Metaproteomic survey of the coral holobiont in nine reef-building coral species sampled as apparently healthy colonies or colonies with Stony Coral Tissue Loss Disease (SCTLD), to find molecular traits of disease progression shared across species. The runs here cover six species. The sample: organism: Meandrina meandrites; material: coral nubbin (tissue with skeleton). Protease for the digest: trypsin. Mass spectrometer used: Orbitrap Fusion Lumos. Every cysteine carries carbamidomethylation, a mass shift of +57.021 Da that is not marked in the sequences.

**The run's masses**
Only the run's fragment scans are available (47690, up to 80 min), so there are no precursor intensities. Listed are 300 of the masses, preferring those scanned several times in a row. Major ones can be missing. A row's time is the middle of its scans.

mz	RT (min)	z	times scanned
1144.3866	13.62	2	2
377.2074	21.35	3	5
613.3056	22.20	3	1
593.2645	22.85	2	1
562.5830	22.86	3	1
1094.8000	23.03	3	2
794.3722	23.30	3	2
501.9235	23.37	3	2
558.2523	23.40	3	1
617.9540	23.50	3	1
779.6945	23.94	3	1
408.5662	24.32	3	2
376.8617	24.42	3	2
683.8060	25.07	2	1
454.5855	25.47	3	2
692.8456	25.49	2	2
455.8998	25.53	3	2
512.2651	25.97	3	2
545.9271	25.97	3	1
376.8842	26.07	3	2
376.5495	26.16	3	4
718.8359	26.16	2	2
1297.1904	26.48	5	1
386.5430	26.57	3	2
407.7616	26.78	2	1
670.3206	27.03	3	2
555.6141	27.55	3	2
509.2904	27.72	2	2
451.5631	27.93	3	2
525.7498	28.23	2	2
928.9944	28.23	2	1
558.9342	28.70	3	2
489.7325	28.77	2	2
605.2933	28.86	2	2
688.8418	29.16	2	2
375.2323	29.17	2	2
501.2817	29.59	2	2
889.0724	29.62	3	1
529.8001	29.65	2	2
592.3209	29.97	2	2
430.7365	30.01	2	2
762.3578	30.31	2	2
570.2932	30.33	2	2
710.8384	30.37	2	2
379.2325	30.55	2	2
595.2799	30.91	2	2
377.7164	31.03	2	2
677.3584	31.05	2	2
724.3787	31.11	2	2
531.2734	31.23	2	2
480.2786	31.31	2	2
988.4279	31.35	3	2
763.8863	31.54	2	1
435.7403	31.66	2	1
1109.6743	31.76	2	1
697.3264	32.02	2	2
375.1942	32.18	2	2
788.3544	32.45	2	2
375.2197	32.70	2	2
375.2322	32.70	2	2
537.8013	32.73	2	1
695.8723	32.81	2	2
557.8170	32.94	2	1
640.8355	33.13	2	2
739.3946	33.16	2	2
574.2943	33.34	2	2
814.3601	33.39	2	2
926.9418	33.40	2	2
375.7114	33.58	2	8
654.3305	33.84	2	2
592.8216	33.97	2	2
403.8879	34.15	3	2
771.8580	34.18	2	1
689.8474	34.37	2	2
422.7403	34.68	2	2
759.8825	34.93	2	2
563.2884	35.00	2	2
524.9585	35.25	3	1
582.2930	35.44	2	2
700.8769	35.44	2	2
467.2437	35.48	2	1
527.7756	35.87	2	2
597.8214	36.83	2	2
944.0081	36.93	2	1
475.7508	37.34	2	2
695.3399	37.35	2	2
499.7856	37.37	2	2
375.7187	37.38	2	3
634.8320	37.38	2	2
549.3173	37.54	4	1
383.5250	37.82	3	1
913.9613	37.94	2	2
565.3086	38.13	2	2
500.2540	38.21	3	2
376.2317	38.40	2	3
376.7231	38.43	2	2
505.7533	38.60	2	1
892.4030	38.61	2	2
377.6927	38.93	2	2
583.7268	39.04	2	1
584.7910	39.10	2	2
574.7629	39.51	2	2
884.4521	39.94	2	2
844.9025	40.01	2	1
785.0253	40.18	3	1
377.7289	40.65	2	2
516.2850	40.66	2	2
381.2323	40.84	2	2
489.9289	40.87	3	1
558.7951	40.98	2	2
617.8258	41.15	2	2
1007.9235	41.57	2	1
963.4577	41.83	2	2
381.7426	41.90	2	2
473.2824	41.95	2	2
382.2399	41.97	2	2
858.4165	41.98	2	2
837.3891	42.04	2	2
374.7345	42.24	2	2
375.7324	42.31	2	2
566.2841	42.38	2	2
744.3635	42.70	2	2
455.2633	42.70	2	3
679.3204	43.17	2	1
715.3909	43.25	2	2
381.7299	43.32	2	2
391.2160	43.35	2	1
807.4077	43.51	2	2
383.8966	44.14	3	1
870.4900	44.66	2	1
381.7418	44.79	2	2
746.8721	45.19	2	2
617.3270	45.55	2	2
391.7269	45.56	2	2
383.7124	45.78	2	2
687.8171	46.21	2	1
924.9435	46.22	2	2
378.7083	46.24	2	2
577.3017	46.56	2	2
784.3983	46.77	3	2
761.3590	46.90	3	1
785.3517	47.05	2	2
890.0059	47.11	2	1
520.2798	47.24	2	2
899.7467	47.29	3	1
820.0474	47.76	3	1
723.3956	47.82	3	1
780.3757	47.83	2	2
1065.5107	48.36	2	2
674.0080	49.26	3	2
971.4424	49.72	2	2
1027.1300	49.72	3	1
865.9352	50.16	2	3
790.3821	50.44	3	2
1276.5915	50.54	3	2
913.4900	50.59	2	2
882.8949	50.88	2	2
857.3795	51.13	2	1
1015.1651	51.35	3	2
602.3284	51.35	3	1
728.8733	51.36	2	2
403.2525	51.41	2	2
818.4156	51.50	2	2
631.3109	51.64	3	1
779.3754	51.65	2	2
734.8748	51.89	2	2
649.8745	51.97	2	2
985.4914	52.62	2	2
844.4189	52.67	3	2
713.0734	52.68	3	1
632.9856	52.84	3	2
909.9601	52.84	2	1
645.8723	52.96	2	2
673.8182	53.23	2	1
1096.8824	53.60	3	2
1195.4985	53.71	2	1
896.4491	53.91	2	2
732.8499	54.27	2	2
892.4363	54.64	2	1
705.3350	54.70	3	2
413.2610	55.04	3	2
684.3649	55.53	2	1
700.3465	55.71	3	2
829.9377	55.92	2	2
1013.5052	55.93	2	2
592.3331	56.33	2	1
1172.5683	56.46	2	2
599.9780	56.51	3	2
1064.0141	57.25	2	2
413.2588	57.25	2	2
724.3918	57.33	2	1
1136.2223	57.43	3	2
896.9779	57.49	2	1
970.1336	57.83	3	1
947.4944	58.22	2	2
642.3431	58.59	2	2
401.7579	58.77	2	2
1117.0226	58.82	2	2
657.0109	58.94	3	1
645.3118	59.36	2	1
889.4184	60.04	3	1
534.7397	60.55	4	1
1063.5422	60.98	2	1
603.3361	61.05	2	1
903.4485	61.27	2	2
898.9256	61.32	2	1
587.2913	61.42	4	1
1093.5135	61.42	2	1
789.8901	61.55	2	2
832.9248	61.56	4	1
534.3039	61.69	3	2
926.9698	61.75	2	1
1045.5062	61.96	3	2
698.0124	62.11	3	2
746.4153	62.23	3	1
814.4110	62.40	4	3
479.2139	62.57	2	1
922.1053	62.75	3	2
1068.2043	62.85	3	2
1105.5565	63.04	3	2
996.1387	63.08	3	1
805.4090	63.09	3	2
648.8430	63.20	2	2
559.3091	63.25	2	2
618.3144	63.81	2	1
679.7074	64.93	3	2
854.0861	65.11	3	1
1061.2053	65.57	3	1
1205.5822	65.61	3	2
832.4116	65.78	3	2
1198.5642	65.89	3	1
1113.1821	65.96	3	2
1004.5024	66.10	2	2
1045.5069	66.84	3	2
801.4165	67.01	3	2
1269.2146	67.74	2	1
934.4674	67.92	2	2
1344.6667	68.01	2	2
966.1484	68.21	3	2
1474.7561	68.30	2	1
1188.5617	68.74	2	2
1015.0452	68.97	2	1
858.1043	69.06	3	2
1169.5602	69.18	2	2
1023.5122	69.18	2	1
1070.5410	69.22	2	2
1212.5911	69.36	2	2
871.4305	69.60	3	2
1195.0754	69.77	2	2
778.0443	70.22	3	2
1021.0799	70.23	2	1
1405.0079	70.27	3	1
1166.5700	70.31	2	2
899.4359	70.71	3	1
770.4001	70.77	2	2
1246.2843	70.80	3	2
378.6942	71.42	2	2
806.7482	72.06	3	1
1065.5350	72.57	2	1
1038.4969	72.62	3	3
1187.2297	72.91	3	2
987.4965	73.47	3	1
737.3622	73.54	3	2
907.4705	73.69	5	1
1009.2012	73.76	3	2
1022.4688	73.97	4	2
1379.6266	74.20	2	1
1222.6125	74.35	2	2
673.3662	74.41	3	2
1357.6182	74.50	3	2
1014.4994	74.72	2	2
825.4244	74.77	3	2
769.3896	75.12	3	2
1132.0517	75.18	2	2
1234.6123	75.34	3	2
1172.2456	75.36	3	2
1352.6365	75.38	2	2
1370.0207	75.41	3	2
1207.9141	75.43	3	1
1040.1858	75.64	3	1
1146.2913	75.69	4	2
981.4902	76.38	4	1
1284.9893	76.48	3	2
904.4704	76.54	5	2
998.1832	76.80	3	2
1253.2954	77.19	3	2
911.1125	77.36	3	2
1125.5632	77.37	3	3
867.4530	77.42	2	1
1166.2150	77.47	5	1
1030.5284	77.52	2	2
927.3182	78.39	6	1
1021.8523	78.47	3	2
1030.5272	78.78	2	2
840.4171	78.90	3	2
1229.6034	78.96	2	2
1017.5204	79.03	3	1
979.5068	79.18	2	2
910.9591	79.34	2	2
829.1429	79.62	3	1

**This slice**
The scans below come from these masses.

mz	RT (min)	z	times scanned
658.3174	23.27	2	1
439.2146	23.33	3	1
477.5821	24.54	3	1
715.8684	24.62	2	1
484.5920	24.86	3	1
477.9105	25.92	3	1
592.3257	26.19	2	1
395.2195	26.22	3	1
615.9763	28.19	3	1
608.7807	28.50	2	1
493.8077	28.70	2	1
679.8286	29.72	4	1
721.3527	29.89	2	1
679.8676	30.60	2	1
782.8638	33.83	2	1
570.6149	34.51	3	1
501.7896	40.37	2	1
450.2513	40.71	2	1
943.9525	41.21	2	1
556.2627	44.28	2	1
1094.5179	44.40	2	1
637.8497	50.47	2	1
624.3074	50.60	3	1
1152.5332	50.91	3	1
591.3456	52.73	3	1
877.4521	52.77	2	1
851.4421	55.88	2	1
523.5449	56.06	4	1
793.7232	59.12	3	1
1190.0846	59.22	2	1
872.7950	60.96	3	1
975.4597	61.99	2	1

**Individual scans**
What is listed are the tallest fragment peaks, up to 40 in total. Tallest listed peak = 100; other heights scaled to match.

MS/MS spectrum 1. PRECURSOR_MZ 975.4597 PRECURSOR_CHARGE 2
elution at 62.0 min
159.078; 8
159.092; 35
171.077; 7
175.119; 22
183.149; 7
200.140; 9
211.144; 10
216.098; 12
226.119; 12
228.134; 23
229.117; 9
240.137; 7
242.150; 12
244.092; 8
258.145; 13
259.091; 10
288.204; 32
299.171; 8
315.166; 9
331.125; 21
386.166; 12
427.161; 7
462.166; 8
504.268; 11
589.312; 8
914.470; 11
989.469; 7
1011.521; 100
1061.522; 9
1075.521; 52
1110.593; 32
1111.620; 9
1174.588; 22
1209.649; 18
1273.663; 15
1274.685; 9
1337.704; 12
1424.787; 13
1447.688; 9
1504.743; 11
Proposed peptide: SGADMSQVVPM[+15.9949]LEWDLR
Confidence: very strong
Explained peaks: 159.09 imm. W, 175.12 y1+, 216.10 b3+, 244.09 int GAD, 288.20 y2+, 315.17 int SQV, 331.13 b4+, 462.17 b5+, 589.31 y4+, 914.47 y7-CH4SO+, 1011.52 y8-CH4SO+, 1075.52 y8+, 1110.59 y9-CH4SO+, 1174.59 y9+, 1273.66 y10+

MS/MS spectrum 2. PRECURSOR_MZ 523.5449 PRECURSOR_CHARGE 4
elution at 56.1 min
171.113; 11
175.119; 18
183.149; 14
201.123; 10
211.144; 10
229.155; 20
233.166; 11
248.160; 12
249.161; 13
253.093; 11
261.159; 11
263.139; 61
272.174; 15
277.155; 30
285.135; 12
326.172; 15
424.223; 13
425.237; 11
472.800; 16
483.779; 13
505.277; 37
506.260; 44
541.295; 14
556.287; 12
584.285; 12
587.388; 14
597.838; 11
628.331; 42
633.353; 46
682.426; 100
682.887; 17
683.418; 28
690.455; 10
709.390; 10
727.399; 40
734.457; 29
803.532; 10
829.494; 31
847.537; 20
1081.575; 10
Proposed peptide: SSKPLDVVAIDHFPSLLPR
Confidence: very strong
Explained peaks: 171.11 int VA, 175.12 y1+, 183.15 int PL-CO, 201.12 int SL, 211.14 int PL, 253.09 int DH, 272.17 y2+, 285.14 int HF, 326.17 int PLD, 425.24 int PLDV, 483.78 y8++, 541.30 y9++, 597.84 y10++, 628.33 b6+, 633.35 y11++, 682.43 y6+, 682.89 y12++, 709.39 b7-H2O+, 727.40 b7+, 829.49 y7+, 1081.58 y9+

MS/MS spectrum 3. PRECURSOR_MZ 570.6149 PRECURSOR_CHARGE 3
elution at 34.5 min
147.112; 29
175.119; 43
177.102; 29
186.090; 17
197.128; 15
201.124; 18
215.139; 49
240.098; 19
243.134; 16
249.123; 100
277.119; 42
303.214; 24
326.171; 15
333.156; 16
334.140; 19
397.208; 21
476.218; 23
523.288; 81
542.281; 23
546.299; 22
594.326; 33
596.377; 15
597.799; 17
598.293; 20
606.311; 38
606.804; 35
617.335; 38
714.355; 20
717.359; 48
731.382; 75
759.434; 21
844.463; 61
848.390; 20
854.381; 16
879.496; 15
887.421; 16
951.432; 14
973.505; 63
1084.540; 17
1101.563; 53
Proposed peptide: no confident match

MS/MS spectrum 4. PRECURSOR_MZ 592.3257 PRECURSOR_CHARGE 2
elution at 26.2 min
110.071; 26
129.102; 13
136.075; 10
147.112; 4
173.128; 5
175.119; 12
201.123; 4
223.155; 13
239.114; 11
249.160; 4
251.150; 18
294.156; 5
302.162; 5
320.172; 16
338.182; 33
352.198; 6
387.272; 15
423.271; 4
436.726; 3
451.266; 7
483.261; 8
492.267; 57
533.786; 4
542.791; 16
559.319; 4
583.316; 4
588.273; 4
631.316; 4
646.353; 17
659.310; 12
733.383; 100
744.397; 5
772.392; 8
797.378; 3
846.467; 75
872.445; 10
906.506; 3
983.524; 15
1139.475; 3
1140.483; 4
Proposed peptide: VTHLSSGDVLR
Confidence: very strong
Explained peaks: 110.07 imm. H, 173.13 a2+, 175.12 y1+, 201.12 b2+, 223.16 int HL-CO, 239.11 int TH, 251.15 int HL, 320.17 b3-H2O+, 338.18 b3+, 352.20 int THL, 387.27 y3+, 423.27 a4+, 451.27 b4+, 483.26 y9-H2O++, 492.27 y9++, 533.79 y10-H2O++, 542.79 y10++, 559.32 y5+, 583.32 precursor-H2O++, 646.35 y6+, 733.38 y7+, 797.38 b8+, 846.47 y8+, 983.52 y9+

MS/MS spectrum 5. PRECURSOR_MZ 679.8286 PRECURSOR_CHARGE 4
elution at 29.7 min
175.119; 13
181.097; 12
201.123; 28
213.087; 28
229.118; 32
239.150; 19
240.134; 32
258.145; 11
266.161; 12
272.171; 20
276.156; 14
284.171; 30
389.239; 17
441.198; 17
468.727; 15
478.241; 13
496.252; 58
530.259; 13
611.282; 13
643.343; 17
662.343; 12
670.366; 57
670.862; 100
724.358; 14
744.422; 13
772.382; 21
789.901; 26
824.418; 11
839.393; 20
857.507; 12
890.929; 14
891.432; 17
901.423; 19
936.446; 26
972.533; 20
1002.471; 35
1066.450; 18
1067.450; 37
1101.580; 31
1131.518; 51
Proposed peptide: LSDKHVTDMNPDKVEAPDLDPDHK
Confidence: strong
Explained peaks: 201.12 b2+, 266.16 y2-H2O+, 284.17 y2+, 441.20 int PDLD, 468.73 y8++, 478.24 y4-H2O+, 496.25 y4+, 611.28 y5+, 724.36 y6+, 839.39 y7+, 890.93 b16++, 891.43 b16++ 13C, 936.45 y8+

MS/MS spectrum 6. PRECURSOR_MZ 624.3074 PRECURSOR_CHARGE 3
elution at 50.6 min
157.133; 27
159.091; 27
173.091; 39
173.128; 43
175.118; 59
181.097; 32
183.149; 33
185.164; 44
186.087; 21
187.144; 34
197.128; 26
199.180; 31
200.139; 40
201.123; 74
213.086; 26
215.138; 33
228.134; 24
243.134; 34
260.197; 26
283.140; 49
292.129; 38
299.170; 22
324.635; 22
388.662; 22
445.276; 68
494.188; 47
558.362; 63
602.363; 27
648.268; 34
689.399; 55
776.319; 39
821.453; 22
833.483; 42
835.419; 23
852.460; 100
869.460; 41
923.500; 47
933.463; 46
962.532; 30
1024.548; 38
Proposed peptide: YQSDPGQATAYMIGQLK
Confidence: very strong
Explained peaks: 260.20 y2+, 283.14 int PGQ, 292.13 b2+, 299.17 int IGQ, 445.28 y4+, 494.19 b4+, 558.36 y5+, 648.27 b6+, 689.40 y6+, 776.32 b7+, 852.46 y7+, 923.50 y8+, 1024.55 y9+

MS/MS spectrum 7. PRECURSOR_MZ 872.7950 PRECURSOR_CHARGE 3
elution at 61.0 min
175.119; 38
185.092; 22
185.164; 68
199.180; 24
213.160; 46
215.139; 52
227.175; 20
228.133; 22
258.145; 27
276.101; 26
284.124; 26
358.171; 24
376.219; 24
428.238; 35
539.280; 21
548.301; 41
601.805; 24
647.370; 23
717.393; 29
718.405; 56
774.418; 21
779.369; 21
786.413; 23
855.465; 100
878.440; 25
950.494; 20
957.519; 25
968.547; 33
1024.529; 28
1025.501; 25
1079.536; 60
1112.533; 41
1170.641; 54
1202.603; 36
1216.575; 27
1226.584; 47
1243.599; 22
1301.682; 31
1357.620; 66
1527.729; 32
Proposed peptide: VLNDKFGIEEGLMTTIHAVTATQK
Confidence: very strong
Explained peaks: 185.16 a2+, 213.16 b2+, 215.14 int TI, 228.13 int LN, 258.15 y2-NH3+, 358.17 int NDK, 376.22 y3+, 428.24 y8++, 548.30 y5+, 601.81 b11++, 647.37 y6+, 717.39 b6+, 718.41 y7+, 774.42 b7+, 855.47 y8+, 950.49 y18++, 968.55 y9+, 1170.64 y11+, 1202.60 b11+, 1301.68 y12+
Further peaks fit a co-eluting peptide: AM[+15.9949]GIMNSFVNDVFER, 2+, precursor 873.40. Ions: 175.12 y1+, 276.10 b3+, 779.37 y6+, 878.44 y7+, 1025.50 y8+, 1112.53 y9+, 1226.58 y10+, 1357.62 y11+, 1527.73 y13+

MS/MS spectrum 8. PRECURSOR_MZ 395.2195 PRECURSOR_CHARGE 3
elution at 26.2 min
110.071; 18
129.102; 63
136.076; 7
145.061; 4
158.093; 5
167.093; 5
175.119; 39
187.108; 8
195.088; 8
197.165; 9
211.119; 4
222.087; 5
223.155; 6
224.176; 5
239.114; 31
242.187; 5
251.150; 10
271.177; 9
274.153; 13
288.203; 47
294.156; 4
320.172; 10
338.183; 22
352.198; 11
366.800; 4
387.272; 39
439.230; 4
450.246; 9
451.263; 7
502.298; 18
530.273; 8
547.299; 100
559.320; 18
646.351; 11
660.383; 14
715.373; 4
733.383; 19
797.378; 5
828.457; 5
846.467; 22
Same neutral mass as scan 4, at another charge and at about the same time. The peaks in common include scan 4's b4+, b8+, y1+, y3+, y5+, y6+, y7+ and y8+.
Proposed peptide: VTHLSSGDVLR
Confidence: very strong
Explained peaks: 110.07 imm. H, 145.06 int SG, 158.09 y1-NH3+, 175.12 y1+, 211.12 int TH-CO, 223.16 int HL-CO, 239.11 int TH, 251.15 int HL, 271.18 y2-NH3+, 288.20 y2+, 320.17 b3-H2O+, 338.18 b3+, 352.20 int THL, 387.27 y3+, 439.23 int THLS, 451.26 b4+, 502.30 y4+, 559.32 y5+, 646.35 y6+, 715.37 y7-H2O+, 733.38 y7+, 797.38 b8+, 828.46 y8-H2O+, 846.47 y8+

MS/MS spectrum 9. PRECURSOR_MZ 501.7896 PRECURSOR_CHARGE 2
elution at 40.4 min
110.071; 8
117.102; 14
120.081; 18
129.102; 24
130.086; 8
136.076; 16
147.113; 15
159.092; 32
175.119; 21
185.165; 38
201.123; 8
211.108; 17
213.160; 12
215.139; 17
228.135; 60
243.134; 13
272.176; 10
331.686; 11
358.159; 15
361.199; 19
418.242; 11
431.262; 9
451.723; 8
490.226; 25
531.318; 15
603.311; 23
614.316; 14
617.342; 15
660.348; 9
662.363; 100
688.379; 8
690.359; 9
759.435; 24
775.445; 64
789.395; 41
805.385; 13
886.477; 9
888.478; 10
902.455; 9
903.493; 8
Proposed peptide: VQLPNYLR
Confidence: very strong
Explained peaks: 136.08 imm. Y, 175.12 y1+, 211.11 b2-NH3+, 228.14 b2+, 331.69 y5++, 662.36 y5+, 775.45 y6+, 886.48 y7-NH3+

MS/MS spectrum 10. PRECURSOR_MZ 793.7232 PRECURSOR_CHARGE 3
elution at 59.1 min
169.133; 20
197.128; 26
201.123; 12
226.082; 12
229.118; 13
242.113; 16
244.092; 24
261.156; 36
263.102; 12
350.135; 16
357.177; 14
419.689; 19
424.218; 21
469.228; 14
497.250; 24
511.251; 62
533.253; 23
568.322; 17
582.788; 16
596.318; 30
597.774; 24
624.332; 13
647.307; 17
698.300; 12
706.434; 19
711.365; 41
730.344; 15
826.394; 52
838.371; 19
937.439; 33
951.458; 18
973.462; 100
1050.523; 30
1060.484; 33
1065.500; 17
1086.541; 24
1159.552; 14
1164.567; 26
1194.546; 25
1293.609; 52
Proposed peptide: VPVYHPDEINEIFDSISYNK
Confidence: very strong
Explained peaks: 169.13 a2+, 197.13 b2+, 201.12 int SI, 226.08 int NE-H2O, 244.09 int NE, 261.16 y2+, 263.10 int FD, 350.14 int FDS, 357.18 int EIN, 424.22 y3+, 469.23 b8++, 497.25 int PVYH, 511.25 y4+, 568.32 a5+, 582.79 b10++, 596.32 b5+, 624.33 y5+, 647.31 b11++, 698.30 int PDEINE, 711.37 y6+, 826.39 y7+, 937.44 b8+, 973.46 y8+, 1050.52 b9+, 1086.54 y9+, 1164.57 b10+, 1293.61 b11+

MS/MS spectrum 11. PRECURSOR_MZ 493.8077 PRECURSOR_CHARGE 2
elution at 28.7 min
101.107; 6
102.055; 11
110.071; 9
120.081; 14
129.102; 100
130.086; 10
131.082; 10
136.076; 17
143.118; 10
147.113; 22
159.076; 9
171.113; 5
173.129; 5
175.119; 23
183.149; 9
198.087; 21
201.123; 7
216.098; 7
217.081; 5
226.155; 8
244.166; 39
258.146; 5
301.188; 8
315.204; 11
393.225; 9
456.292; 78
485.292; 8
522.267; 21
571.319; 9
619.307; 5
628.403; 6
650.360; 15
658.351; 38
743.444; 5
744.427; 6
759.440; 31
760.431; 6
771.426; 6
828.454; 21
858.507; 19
Proposed peptide: KVMSLLAPK
Confidence: very strong
Explained peaks: 101.11 a1+, 129.10 y1-H2O+, 130.09 y1-NH3+, 147.11 y1+, 226.16 y2-H2O+, 244.17 y2+, 315.20 y3+, 485.29 precursor-NH3++, 628.40 y6+, 743.44 b7+, 759.44 y7+, 858.51 y8+

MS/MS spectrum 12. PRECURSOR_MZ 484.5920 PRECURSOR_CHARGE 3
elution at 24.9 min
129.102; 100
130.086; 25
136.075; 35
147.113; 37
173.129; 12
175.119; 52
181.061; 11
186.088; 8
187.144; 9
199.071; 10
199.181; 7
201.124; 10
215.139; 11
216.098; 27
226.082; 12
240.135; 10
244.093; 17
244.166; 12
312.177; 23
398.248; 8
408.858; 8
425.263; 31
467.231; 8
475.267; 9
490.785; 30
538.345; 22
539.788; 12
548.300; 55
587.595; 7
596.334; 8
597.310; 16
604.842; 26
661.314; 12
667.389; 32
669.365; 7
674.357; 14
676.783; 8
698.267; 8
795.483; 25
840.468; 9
Proposed peptide: NEIDGQKEILHR
Confidence: very strong
Explained peaks: 175.12 y1+, 186.09 int GQ, 216.10 a2+, 226.08 b2-H2O+, 244.09 b2+, 312.18 y2+, 398.25 y6++, 425.26 y3+, 490.79 y8++, 538.35 y4+, 539.79 y9-NH3++, 548.30 y9++, 596.33 y10-NH3++, 604.84 y10++, 667.39 y5+, 669.37 y11++, 795.48 y6+

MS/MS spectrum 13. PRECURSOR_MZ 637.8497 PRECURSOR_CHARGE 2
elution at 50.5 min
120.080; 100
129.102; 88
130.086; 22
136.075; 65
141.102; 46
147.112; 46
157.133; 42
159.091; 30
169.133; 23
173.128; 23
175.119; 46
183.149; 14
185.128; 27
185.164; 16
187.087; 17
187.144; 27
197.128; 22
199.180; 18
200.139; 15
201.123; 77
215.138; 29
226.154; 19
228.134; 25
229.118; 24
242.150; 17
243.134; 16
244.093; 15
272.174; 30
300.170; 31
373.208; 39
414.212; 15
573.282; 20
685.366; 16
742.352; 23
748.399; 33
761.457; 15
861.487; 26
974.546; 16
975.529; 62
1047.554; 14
Proposed peptide: LWNIMQQTLK
Confidence: moderate
Explained peaks: 129.10 y1-H2O+, 130.09 y1-NH3+, 147.11 y1+, 159.09 imm. W, 272.17 a2+, 300.17 b2+, 414.21 b3+, 748.40 y6+, 861.49 y7+, 975.53 y8+

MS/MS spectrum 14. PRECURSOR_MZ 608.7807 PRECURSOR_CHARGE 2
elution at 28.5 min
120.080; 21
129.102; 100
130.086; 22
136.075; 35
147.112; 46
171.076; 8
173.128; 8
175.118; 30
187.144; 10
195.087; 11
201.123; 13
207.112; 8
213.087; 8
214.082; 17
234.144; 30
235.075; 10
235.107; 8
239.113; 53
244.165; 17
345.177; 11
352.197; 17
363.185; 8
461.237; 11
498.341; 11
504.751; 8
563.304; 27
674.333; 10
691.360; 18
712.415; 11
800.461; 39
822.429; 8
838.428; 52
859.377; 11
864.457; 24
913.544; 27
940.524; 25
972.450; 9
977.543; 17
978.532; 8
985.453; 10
Proposed peptide: GSSM[+15.9949]FQSLESK
Confidence: very strong
Explained peaks: 120.08 imm. F, 129.10 y1-H2O+, 130.09 y1-NH3+, 147.11 y1+, 214.08 b3-H2O+, 234.14 y2+, 345.18 y3-H2O+, 363.19 y3+, 563.30 y5+, 674.33 y6-NH3+, 691.36 y6+, 838.43 y7+, 985.45 y8+

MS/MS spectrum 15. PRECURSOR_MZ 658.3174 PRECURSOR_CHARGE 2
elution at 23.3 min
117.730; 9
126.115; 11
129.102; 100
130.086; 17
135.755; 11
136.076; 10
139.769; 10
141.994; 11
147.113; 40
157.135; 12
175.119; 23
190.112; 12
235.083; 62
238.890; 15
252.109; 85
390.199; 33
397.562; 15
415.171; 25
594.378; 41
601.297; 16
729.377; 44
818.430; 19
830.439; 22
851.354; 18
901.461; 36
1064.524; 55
Proposed peptide: NHYATPEINEK
Confidence: very strong
Explained peaks: 129.10 y1-H2O+, 130.09 y1-NH3+, 136.08 imm. Y, 147.11 y1+, 235.08 b2-NH3+, 252.11 b2+, 390.20 y3+, 415.17 b3+, 601.30 y10++, 729.38 y6+, 901.46 y8+, 1064.52 y9+

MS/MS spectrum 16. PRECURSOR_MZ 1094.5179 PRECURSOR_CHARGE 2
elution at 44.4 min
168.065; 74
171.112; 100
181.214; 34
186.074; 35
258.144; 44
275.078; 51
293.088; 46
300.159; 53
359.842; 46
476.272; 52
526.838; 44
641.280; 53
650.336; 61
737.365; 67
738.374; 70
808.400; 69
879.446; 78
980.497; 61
Proposed peptide: VALDFEQEM[+15.9949]AMVASSSSLEK
Confidence: weak
Close rivals: VALDFEQEMAM[+15.9949]VASSSSLEK - weak
Explained peaks for the first candidate: 171.11 b2+, 258.14 y2-H2O+, 476.27 y4+, 650.34 y6+, 737.37 y7+, 808.40 y8+

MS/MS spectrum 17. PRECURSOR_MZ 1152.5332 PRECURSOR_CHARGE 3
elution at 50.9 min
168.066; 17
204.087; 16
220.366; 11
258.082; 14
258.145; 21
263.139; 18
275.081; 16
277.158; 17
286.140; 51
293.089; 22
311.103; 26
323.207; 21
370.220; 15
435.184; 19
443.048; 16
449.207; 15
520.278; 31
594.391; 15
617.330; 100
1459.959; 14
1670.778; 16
Proposed peptide: none found

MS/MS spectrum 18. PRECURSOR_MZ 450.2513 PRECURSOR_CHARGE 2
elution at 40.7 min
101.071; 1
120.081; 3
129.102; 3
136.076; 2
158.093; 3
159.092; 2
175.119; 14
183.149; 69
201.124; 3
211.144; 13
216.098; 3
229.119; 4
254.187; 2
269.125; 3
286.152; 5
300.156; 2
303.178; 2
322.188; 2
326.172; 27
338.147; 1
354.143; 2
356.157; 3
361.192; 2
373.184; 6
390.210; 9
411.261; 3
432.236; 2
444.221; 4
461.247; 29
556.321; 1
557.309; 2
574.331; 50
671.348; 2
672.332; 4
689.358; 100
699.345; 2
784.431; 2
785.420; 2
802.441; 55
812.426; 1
Proposed peptide: PLDLASQR
Confidence: weak
Close rivals: LPDLASQR - very weak
Explained peaks for the first candidate: 101.07 imm. Q, 158.09 y1-NH3+, 175.12 y1+, 183.15 a2+, 201.12 int LD-CO, 211.14 b2+, 216.10 int SQ, 229.12 int LD, 286.15 y2-NH3+, 300.16 int DLA, 303.18 y2+, 326.17 b3+, 373.18 y3-NH3+, 390.21 y3+, 444.22 y4-NH3+, 461.25 y4+, 556.32 y5-H2O+, 557.31 y5-NH3+, 574.33 y5+, 671.35 y6-H2O+, 672.33 y6-NH3+, 689.36 y6+, 784.43 y7-H2O+, 785.42 y7-NH3+, 802.44 y7+

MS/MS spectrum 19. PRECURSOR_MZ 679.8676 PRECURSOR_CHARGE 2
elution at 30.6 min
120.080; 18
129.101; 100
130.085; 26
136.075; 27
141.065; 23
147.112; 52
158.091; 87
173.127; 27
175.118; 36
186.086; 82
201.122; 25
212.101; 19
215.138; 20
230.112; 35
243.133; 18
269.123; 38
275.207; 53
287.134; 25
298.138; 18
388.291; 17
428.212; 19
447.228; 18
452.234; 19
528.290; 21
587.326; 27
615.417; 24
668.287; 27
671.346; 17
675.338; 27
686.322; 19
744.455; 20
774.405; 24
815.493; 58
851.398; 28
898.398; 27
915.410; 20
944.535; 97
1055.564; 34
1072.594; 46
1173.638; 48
Proposed peptide: NATQEAENLIKK
Confidence: very strong
Explained peaks: 129.10 y1-H2O+, 130.09 y1-NH3+, 147.11 y1+, 158.09 a2+, 186.09 b2+, 212.10 int TQ-H2O, 230.11 int TQ, 269.12 b3-H2O+, 275.21 y2+, 287.13 b3+, 388.29 y3+, 428.21 int AENL, 528.29 y9-NH3++, 587.33 y10++, 615.42 y5+, 671.35 precursor-NH3++, 744.46 y6+, 815.49 y7+, 944.54 y8+, 1055.56 y9-NH3+, 1072.59 y9+, 1173.64 y10+

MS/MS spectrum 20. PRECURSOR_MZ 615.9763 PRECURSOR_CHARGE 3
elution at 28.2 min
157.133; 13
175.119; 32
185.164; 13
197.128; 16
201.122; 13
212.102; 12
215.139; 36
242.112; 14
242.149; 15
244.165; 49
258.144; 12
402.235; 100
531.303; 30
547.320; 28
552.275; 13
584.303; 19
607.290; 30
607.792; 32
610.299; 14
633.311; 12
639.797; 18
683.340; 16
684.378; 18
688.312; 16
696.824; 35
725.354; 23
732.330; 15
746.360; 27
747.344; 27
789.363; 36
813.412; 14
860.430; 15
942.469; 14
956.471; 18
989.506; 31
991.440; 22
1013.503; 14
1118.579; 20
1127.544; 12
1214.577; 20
Proposed peptide: KSTAMLSNAEEHATLSR
Confidence: very strong
Explained peaks: 175.12 y1+, 547.32 y5+, 607.79 y11++, 610.30 precursor-NH3+++, 684.38 y6+, 813.41 y7+, 942.47 y8+, 1013.50 y9+, 1127.54 y10+, 1214.58 y11+

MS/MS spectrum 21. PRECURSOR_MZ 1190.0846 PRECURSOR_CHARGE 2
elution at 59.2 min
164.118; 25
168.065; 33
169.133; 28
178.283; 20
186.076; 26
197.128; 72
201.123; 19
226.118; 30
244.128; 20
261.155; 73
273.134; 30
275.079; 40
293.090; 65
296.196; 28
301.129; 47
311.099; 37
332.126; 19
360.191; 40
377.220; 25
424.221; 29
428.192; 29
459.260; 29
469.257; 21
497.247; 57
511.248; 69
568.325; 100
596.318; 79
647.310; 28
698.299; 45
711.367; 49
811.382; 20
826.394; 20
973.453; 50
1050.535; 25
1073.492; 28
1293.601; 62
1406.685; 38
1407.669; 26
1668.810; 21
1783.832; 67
The same neutral mass as scan 10, at another charge and at about the same time. Shared peaks include that scan's b11+, b11++, y2+, y3+, y4+, y6+, y7+ and y8+.
Proposed peptide: VPVYHPDEINEIFDSISYNK
Confidence: very strong
Explained peaks: 169.13 a2+, 197.13 b2+, 201.12 int SI, 244.13 y2-NH3+, 261.16 y2+, 273.13 int YH-CO, 296.20 b3+, 301.13 int YH, 360.19 int PVY, 424.22 y3+, 459.26 b4+, 497.25 int PVYH, 511.25 y4+, 568.33 a5+, 596.32 b5+, 647.31 b11++, 698.30 int PDEINE, 711.37 y6+, 826.39 y7+, 973.45 y8+, 1050.54 b9+, 1293.60 b11+, 1406.69 b12+, 1668.81 b14+, 1783.83 y15+

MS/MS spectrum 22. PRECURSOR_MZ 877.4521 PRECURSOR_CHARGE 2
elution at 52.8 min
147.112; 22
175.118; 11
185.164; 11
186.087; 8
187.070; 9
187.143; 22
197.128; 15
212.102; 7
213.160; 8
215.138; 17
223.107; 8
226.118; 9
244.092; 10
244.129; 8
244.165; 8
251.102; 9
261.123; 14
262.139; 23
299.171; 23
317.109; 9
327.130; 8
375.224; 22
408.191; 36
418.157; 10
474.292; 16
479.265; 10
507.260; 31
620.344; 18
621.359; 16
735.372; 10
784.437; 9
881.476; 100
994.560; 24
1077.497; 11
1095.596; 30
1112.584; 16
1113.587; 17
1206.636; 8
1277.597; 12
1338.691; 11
Proposed peptide: ITSNDQTLPYFVIN[+0.9840]K
Confidence: very strong
Explained peaks: 147.11 y1+, 185.16 int VI-CO, 187.14 a2+, 197.13 b2-H2O+, 213.16 int VI, 215.14 b2+, 244.09 int DQ, 244.13 y2-H2O+, 261.12 int PY, 262.14 y2+, 317.11 int SND, 375.22 y3+, 408.19 int PYF, 418.16 int TSND, 474.29 y4+, 507.26 int PYFV, 620.34 int PYFVI, 621.36 y5+, 735.37 int PYFVIN[+0.9840], 881.48 y7+, 994.56 y8+, 1095.60 y9+, 1206.64 y10-NH3+, 1338.69 y11+

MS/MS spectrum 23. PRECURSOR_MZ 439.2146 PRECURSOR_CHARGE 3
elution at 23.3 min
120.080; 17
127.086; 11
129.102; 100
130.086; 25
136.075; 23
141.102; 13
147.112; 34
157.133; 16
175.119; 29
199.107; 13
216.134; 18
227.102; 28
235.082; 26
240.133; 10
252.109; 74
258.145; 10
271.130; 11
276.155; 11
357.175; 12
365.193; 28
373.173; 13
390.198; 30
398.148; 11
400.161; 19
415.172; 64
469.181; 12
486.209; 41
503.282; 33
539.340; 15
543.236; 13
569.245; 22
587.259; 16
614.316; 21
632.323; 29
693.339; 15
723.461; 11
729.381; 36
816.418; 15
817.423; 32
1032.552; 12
The same neutral mass as scan 15, at another charge and at about the same time. Recurring here: that scan's b2+, b3+, y1+, y3+ and y6+.
Proposed peptide: NHYATPEINEK
Confidence: very strong
Explained peaks: 129.10 y1-H2O+, 130.09 y1-NH3+, 136.08 imm. Y, 147.11 y1+, 199.11 int TP, 227.10 int PE, 235.08 b2-NH3+, 252.11 b2+, 258.15 y2-H2O+, 276.16 y2+, 357.18 int EIN, 365.19 y6++, 373.17 y3-NH3+, 390.20 y3+, 398.15 b3-NH3+, 415.17 b3+, 469.18 b4-NH3+, 486.21 b4+, 503.28 y4+, 569.25 b5-H2O+, 587.26 b5+, 614.32 y5-H2O+, 632.32 y5+, 729.38 y6+

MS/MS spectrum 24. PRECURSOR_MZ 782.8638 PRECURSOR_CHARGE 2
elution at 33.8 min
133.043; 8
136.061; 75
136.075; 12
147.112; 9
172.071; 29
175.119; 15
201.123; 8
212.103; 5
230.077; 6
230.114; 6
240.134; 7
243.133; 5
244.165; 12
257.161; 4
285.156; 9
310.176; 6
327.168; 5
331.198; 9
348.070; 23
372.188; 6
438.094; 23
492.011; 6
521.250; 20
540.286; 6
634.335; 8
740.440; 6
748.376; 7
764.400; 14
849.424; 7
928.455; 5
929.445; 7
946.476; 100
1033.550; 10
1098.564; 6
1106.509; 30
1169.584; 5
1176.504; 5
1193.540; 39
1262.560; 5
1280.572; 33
Proposed peptide: GNLSSCPTNLGTGMR
Confidence: very strong
Explained peaks: 133.04 imm. C(cam), 172.07 b2+, 175.12 y1+, 201.12 int LS, 257.16 a3+, 285.16 b3+, 372.19 b4+, 521.25 y5+, 634.34 y6+, 748.38 y7+, 849.42 y8+, 929.45 y9-NH3+, 946.48 y9+, 1106.51 y10+, 1176.50 y11-NH3+, 1193.54 y11+, 1262.56 y12-H2O+, 1280.57 y12+

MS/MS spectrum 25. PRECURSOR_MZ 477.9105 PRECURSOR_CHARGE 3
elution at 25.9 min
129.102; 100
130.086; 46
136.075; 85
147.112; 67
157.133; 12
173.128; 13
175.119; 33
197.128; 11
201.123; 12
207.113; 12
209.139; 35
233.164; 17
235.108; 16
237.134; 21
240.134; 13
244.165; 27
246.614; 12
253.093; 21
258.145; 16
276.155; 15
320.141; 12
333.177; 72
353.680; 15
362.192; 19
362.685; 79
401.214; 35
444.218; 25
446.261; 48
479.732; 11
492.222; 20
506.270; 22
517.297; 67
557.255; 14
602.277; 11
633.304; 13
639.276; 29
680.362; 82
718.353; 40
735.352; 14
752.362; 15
Proposed peptide: HN[+0.9840]KEEIYAIGEK
Confidence: very strong
Explained peaks: 129.10 y1-H2O+, 130.09 y1-NH3+, 136.08 imm. Y, 147.11 y1+, 207.11 int YA-CO, 235.11 int YA, 246.61 b4-H2O++, 253.09 b2+, 258.15 y2-H2O+, 276.16 y2+, 320.14 b5++, 333.18 y3+, 446.26 y4+, 492.22 b4-H2O+, 517.30 y5+, 639.28 b5+, 680.36 y6+, 752.36 b6+

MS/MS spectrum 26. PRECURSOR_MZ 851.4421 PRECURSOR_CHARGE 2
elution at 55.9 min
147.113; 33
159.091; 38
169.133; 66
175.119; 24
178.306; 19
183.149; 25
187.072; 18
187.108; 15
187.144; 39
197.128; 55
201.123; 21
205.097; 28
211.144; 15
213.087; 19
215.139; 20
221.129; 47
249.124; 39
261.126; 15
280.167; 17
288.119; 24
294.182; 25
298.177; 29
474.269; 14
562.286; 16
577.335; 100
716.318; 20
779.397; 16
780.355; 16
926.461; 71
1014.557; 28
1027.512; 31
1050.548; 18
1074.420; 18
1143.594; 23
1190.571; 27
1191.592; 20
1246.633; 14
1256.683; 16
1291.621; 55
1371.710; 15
Proposed peptide: SATADLEEQLAVLGER
Confidence: moderate
Explained peaks: 175.12 y1+, 474.27 y4+, 1014.56 y9+, 1143.59 y10+, 1256.68 y11+, 1371.71 y12+

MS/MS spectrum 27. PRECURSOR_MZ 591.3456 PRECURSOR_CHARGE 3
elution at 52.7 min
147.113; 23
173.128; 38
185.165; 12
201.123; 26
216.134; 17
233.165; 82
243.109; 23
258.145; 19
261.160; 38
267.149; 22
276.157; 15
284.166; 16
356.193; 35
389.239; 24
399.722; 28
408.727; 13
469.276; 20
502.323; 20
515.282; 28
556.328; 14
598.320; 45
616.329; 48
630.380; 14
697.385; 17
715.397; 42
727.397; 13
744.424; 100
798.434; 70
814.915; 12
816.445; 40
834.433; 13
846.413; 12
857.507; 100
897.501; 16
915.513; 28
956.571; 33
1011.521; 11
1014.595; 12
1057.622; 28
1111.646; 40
Proposed peptide: KADTVTVTVINQLLEK
Confidence: very strong
Explained peaks: 147.11 y1+, 173.13 int TV-CO, 201.12 int TV, 243.11 int NQ, 258.15 b5++, 276.16 y2+, 356.19 int INQ, 389.24 y3+, 399.72 b8-H2O++, 408.73 b8++, 469.28 int INQL, 502.32 y4+, 515.28 b5+, 598.32 b6-H2O+, 616.33 b6+, 630.38 y5+, 697.39 b7-H2O+, 715.40 b7+, 727.40 y6-NH3+, 744.42 y6+, 798.43 b8-H2O+, 816.45 b8+, 857.51 y7+, 897.50 b9-H2O+, 915.51 b9+, 956.57 y8+, 1057.62 y9+

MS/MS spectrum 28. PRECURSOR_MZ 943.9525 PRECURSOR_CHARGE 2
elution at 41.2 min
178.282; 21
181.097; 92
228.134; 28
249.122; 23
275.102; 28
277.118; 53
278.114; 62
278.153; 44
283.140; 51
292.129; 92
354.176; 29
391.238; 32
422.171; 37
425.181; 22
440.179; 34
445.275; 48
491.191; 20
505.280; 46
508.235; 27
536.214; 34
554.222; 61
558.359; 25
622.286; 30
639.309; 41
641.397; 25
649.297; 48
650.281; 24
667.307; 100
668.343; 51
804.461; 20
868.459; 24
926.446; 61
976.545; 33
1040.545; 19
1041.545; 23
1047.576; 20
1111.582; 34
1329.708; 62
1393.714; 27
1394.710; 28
Against scan 6, this peptide measures about 15.99 Da heavier. Recurring here: scan 6's b2+, y4+ and y5+. Moved by the same mass: that scan's y7+ to 868.46, y9+ to 1040.55.
Proposed peptide: YQSDPGQATAYM[+15.9949]IGQLK
Confidence: strong
Explained peaks: 275.10 b2-NH3+, 292.13 b2+, 445.28 y4+, 558.36 y5+, 641.40 y6-CH4SO+, 804.46 y7-CH4SO+, 868.46 y7+, 976.55 y9-CH4SO+, 1040.55 y9+, 1041.55 y9+ 13C, 1047.58 y10-CH4SO+, 1111.58 y10+, 1329.71 y13-CH4SO+, 1393.71 y13+, 1394.71 y13+ 13C

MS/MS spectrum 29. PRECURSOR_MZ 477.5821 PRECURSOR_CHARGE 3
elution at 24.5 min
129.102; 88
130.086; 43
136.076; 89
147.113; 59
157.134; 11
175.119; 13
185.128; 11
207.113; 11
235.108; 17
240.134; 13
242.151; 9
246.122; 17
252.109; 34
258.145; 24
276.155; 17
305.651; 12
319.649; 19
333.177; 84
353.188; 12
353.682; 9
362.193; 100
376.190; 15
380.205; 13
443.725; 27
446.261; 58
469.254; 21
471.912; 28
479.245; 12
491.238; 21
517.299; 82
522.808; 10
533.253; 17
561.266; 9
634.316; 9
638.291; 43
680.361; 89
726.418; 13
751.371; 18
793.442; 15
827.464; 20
Against scan 25, this peptide measures about 0.99 Da lighter. Recurring here: scan 25's y1+, y2+, y3+, y4+, y5+ and y6+. Shifted by that mass, divided by the ion's charge: scan 25's b2+ to 252.11, b5+ to 638.29, b5++ to 319.65, b6+ to 751.37.
Proposed peptide: HNKEEIYAIGEK
Confidence: very strong
Explained peaks: 129.10 y1-H2O+, 130.09 y1-NH3+, 136.08 imm. Y, 147.11 y1+, 157.13 int AI-CO, 185.13 int AI, 207.11 int YA-CO, 235.11 int YA, 242.15 int AIG, 246.12 b4-H2O++, 252.11 b2+, 258.15 y2-H2O+, 276.16 y2+, 319.65 b5++, 333.18 y3+, 362.19 b3-H2O+, 376.19 b6++, 380.21 b3+, 446.26 y4+, 491.24 b4-H2O+, 517.30 y5+, 638.29 b5+, 680.36 y6+, 751.37 b6+, 793.44 y7+

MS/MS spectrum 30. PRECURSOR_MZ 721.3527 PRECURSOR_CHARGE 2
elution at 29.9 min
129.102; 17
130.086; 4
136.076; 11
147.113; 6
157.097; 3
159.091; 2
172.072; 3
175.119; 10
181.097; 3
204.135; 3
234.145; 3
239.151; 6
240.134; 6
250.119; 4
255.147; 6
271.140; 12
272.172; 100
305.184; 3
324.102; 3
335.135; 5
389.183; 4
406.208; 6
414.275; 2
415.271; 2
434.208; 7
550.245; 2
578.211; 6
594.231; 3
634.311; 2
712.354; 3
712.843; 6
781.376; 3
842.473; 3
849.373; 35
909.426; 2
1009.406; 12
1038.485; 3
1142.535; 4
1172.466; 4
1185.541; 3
Proposed peptide: QKFEQFAEEASK
Confidence: very strong
Explained peaks: 129.10 y1-H2O+, 130.09 y1-NH3+, 147.11 y1+, 234.15 y2+, 239.15 b2-H2O+, 240.13 b2-NH3+, 305.18 y3+, 634.31 y6+, 712.35 precursor-H2O++, 712.84 precursor-NH3++, 781.38 y7+, 909.43 y8+, 1038.49 y9+, 1185.54 y10+

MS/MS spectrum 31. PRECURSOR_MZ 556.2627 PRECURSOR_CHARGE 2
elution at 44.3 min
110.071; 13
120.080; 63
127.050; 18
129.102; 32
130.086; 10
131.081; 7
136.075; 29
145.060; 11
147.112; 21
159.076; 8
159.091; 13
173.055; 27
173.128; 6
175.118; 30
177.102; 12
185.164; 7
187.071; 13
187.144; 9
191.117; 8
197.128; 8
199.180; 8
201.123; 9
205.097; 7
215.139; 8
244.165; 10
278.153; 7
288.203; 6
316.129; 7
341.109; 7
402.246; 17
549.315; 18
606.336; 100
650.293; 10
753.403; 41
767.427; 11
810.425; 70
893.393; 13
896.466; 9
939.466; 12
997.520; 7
Proposed peptide: GDEGFGFNIR
Confidence: very strong
Explained peaks: 120.08 imm. F, 145.06 a2+, 159.08 int EG-CO, 173.06 b2+, 175.12 y1+, 177.10 int GF-CO, 187.07 int EG, 205.10 int GF, 288.20 y2+, 341.11 b4-H2O+, 402.25 y3+, 549.32 y4+, 606.34 y5+, 753.40 y6+, 810.43 y7+, 939.47 y8+

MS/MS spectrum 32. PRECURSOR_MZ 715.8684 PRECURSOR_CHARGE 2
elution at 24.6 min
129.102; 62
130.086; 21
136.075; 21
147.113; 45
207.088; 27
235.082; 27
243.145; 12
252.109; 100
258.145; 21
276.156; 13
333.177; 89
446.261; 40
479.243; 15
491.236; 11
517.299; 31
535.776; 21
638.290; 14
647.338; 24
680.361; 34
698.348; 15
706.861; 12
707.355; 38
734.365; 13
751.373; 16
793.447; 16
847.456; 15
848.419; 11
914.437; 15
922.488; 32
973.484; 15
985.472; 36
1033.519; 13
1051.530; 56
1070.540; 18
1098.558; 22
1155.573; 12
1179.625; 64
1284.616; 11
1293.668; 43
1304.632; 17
The same neutral mass as scan 29, at another charge and at about the same time. The peaks in common include that scan's b6+, y1+, y2+, y3+, y4+, y5+, y6+ and y7+.
Proposed peptide: HNKEEIYAIGEK
Confidence: very strong
Explained peaks: 129.10 y1-H2O+, 130.09 y1-NH3+, 136.08 imm. Y, 147.11 y1+, 235.08 b2-NH3+, 243.15 int NK, 252.11 b2+, 258.15 y2-H2O+, 276.16 y2+, 333.18 y3+, 446.26 y4+, 491.24 b4-H2O+, 517.30 y5+, 638.29 b5+, 647.34 y11++, 680.36 y6+, 706.86 precursor-H2O++, 707.36 precursor-NH3++, 751.37 b6+, 793.45 y7+, 914.44 b7+, 922.49 y8+, 985.47 b8+, 1033.52 y9-H2O+, 1051.53 y9+, 1098.56 b9+, 1155.57 b10+, 1179.63 y10+, 1284.62 b11+, 1293.67 y11+

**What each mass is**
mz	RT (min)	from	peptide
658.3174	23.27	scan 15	NHYATPEINEK
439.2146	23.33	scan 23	NHYATPEINEK
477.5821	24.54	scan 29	HNKEEIYAIGEK
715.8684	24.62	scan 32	HNKEEIYAIGEK
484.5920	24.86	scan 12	NEIDGQKEILHR
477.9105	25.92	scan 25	HN[+0.9840]KEEIYAIGEK
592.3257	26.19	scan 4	VTHLSSGDVLR
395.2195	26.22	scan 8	VTHLSSGDVLR
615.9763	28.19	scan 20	KSTAMLSNAEEHATLSR
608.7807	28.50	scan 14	GSSM[+15.9949]FQSLESK
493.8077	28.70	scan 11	KVMSLLAPK
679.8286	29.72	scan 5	LSDKHVTDMNPDKVEAPDLDPDHK
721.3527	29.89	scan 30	QKFEQFAEEASK
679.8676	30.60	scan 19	NATQEAENLIKK
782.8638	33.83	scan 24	GNLSSCPTNLGTGMR
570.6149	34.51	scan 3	unlabelled
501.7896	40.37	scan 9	VQLPNYLR
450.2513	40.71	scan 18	PLDLASQR (only a guess)
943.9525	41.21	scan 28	YQSDPGQATAYM[+15.9949]IGQLK
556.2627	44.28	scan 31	GDEGFGFNIR
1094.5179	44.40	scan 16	VALDFEQEM[+15.9949]AMVASSSSLEK (site uncertain)
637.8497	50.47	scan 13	LWNIMQQTLK (uncertain)
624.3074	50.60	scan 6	YQSDPGQATAYMIGQLK
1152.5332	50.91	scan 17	unlabelled
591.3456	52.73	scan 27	KADTVTVTVINQLLEK
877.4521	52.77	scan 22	ITSNDQTLPYFVIN[+0.9840]K
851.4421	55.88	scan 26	SATADLEEQLAVLGER (uncertain)
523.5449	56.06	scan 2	SSKPLDVVAIDHFPSLLPR
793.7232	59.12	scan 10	VPVYHPDEINEIFDSISYNK
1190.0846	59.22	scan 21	VPVYHPDEINEIFDSISYNK
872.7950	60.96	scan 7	VLNDKFGIEEGLMTTIHAVTATQK
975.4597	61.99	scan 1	SGADMSQVVPM[+15.9949]LEWDLR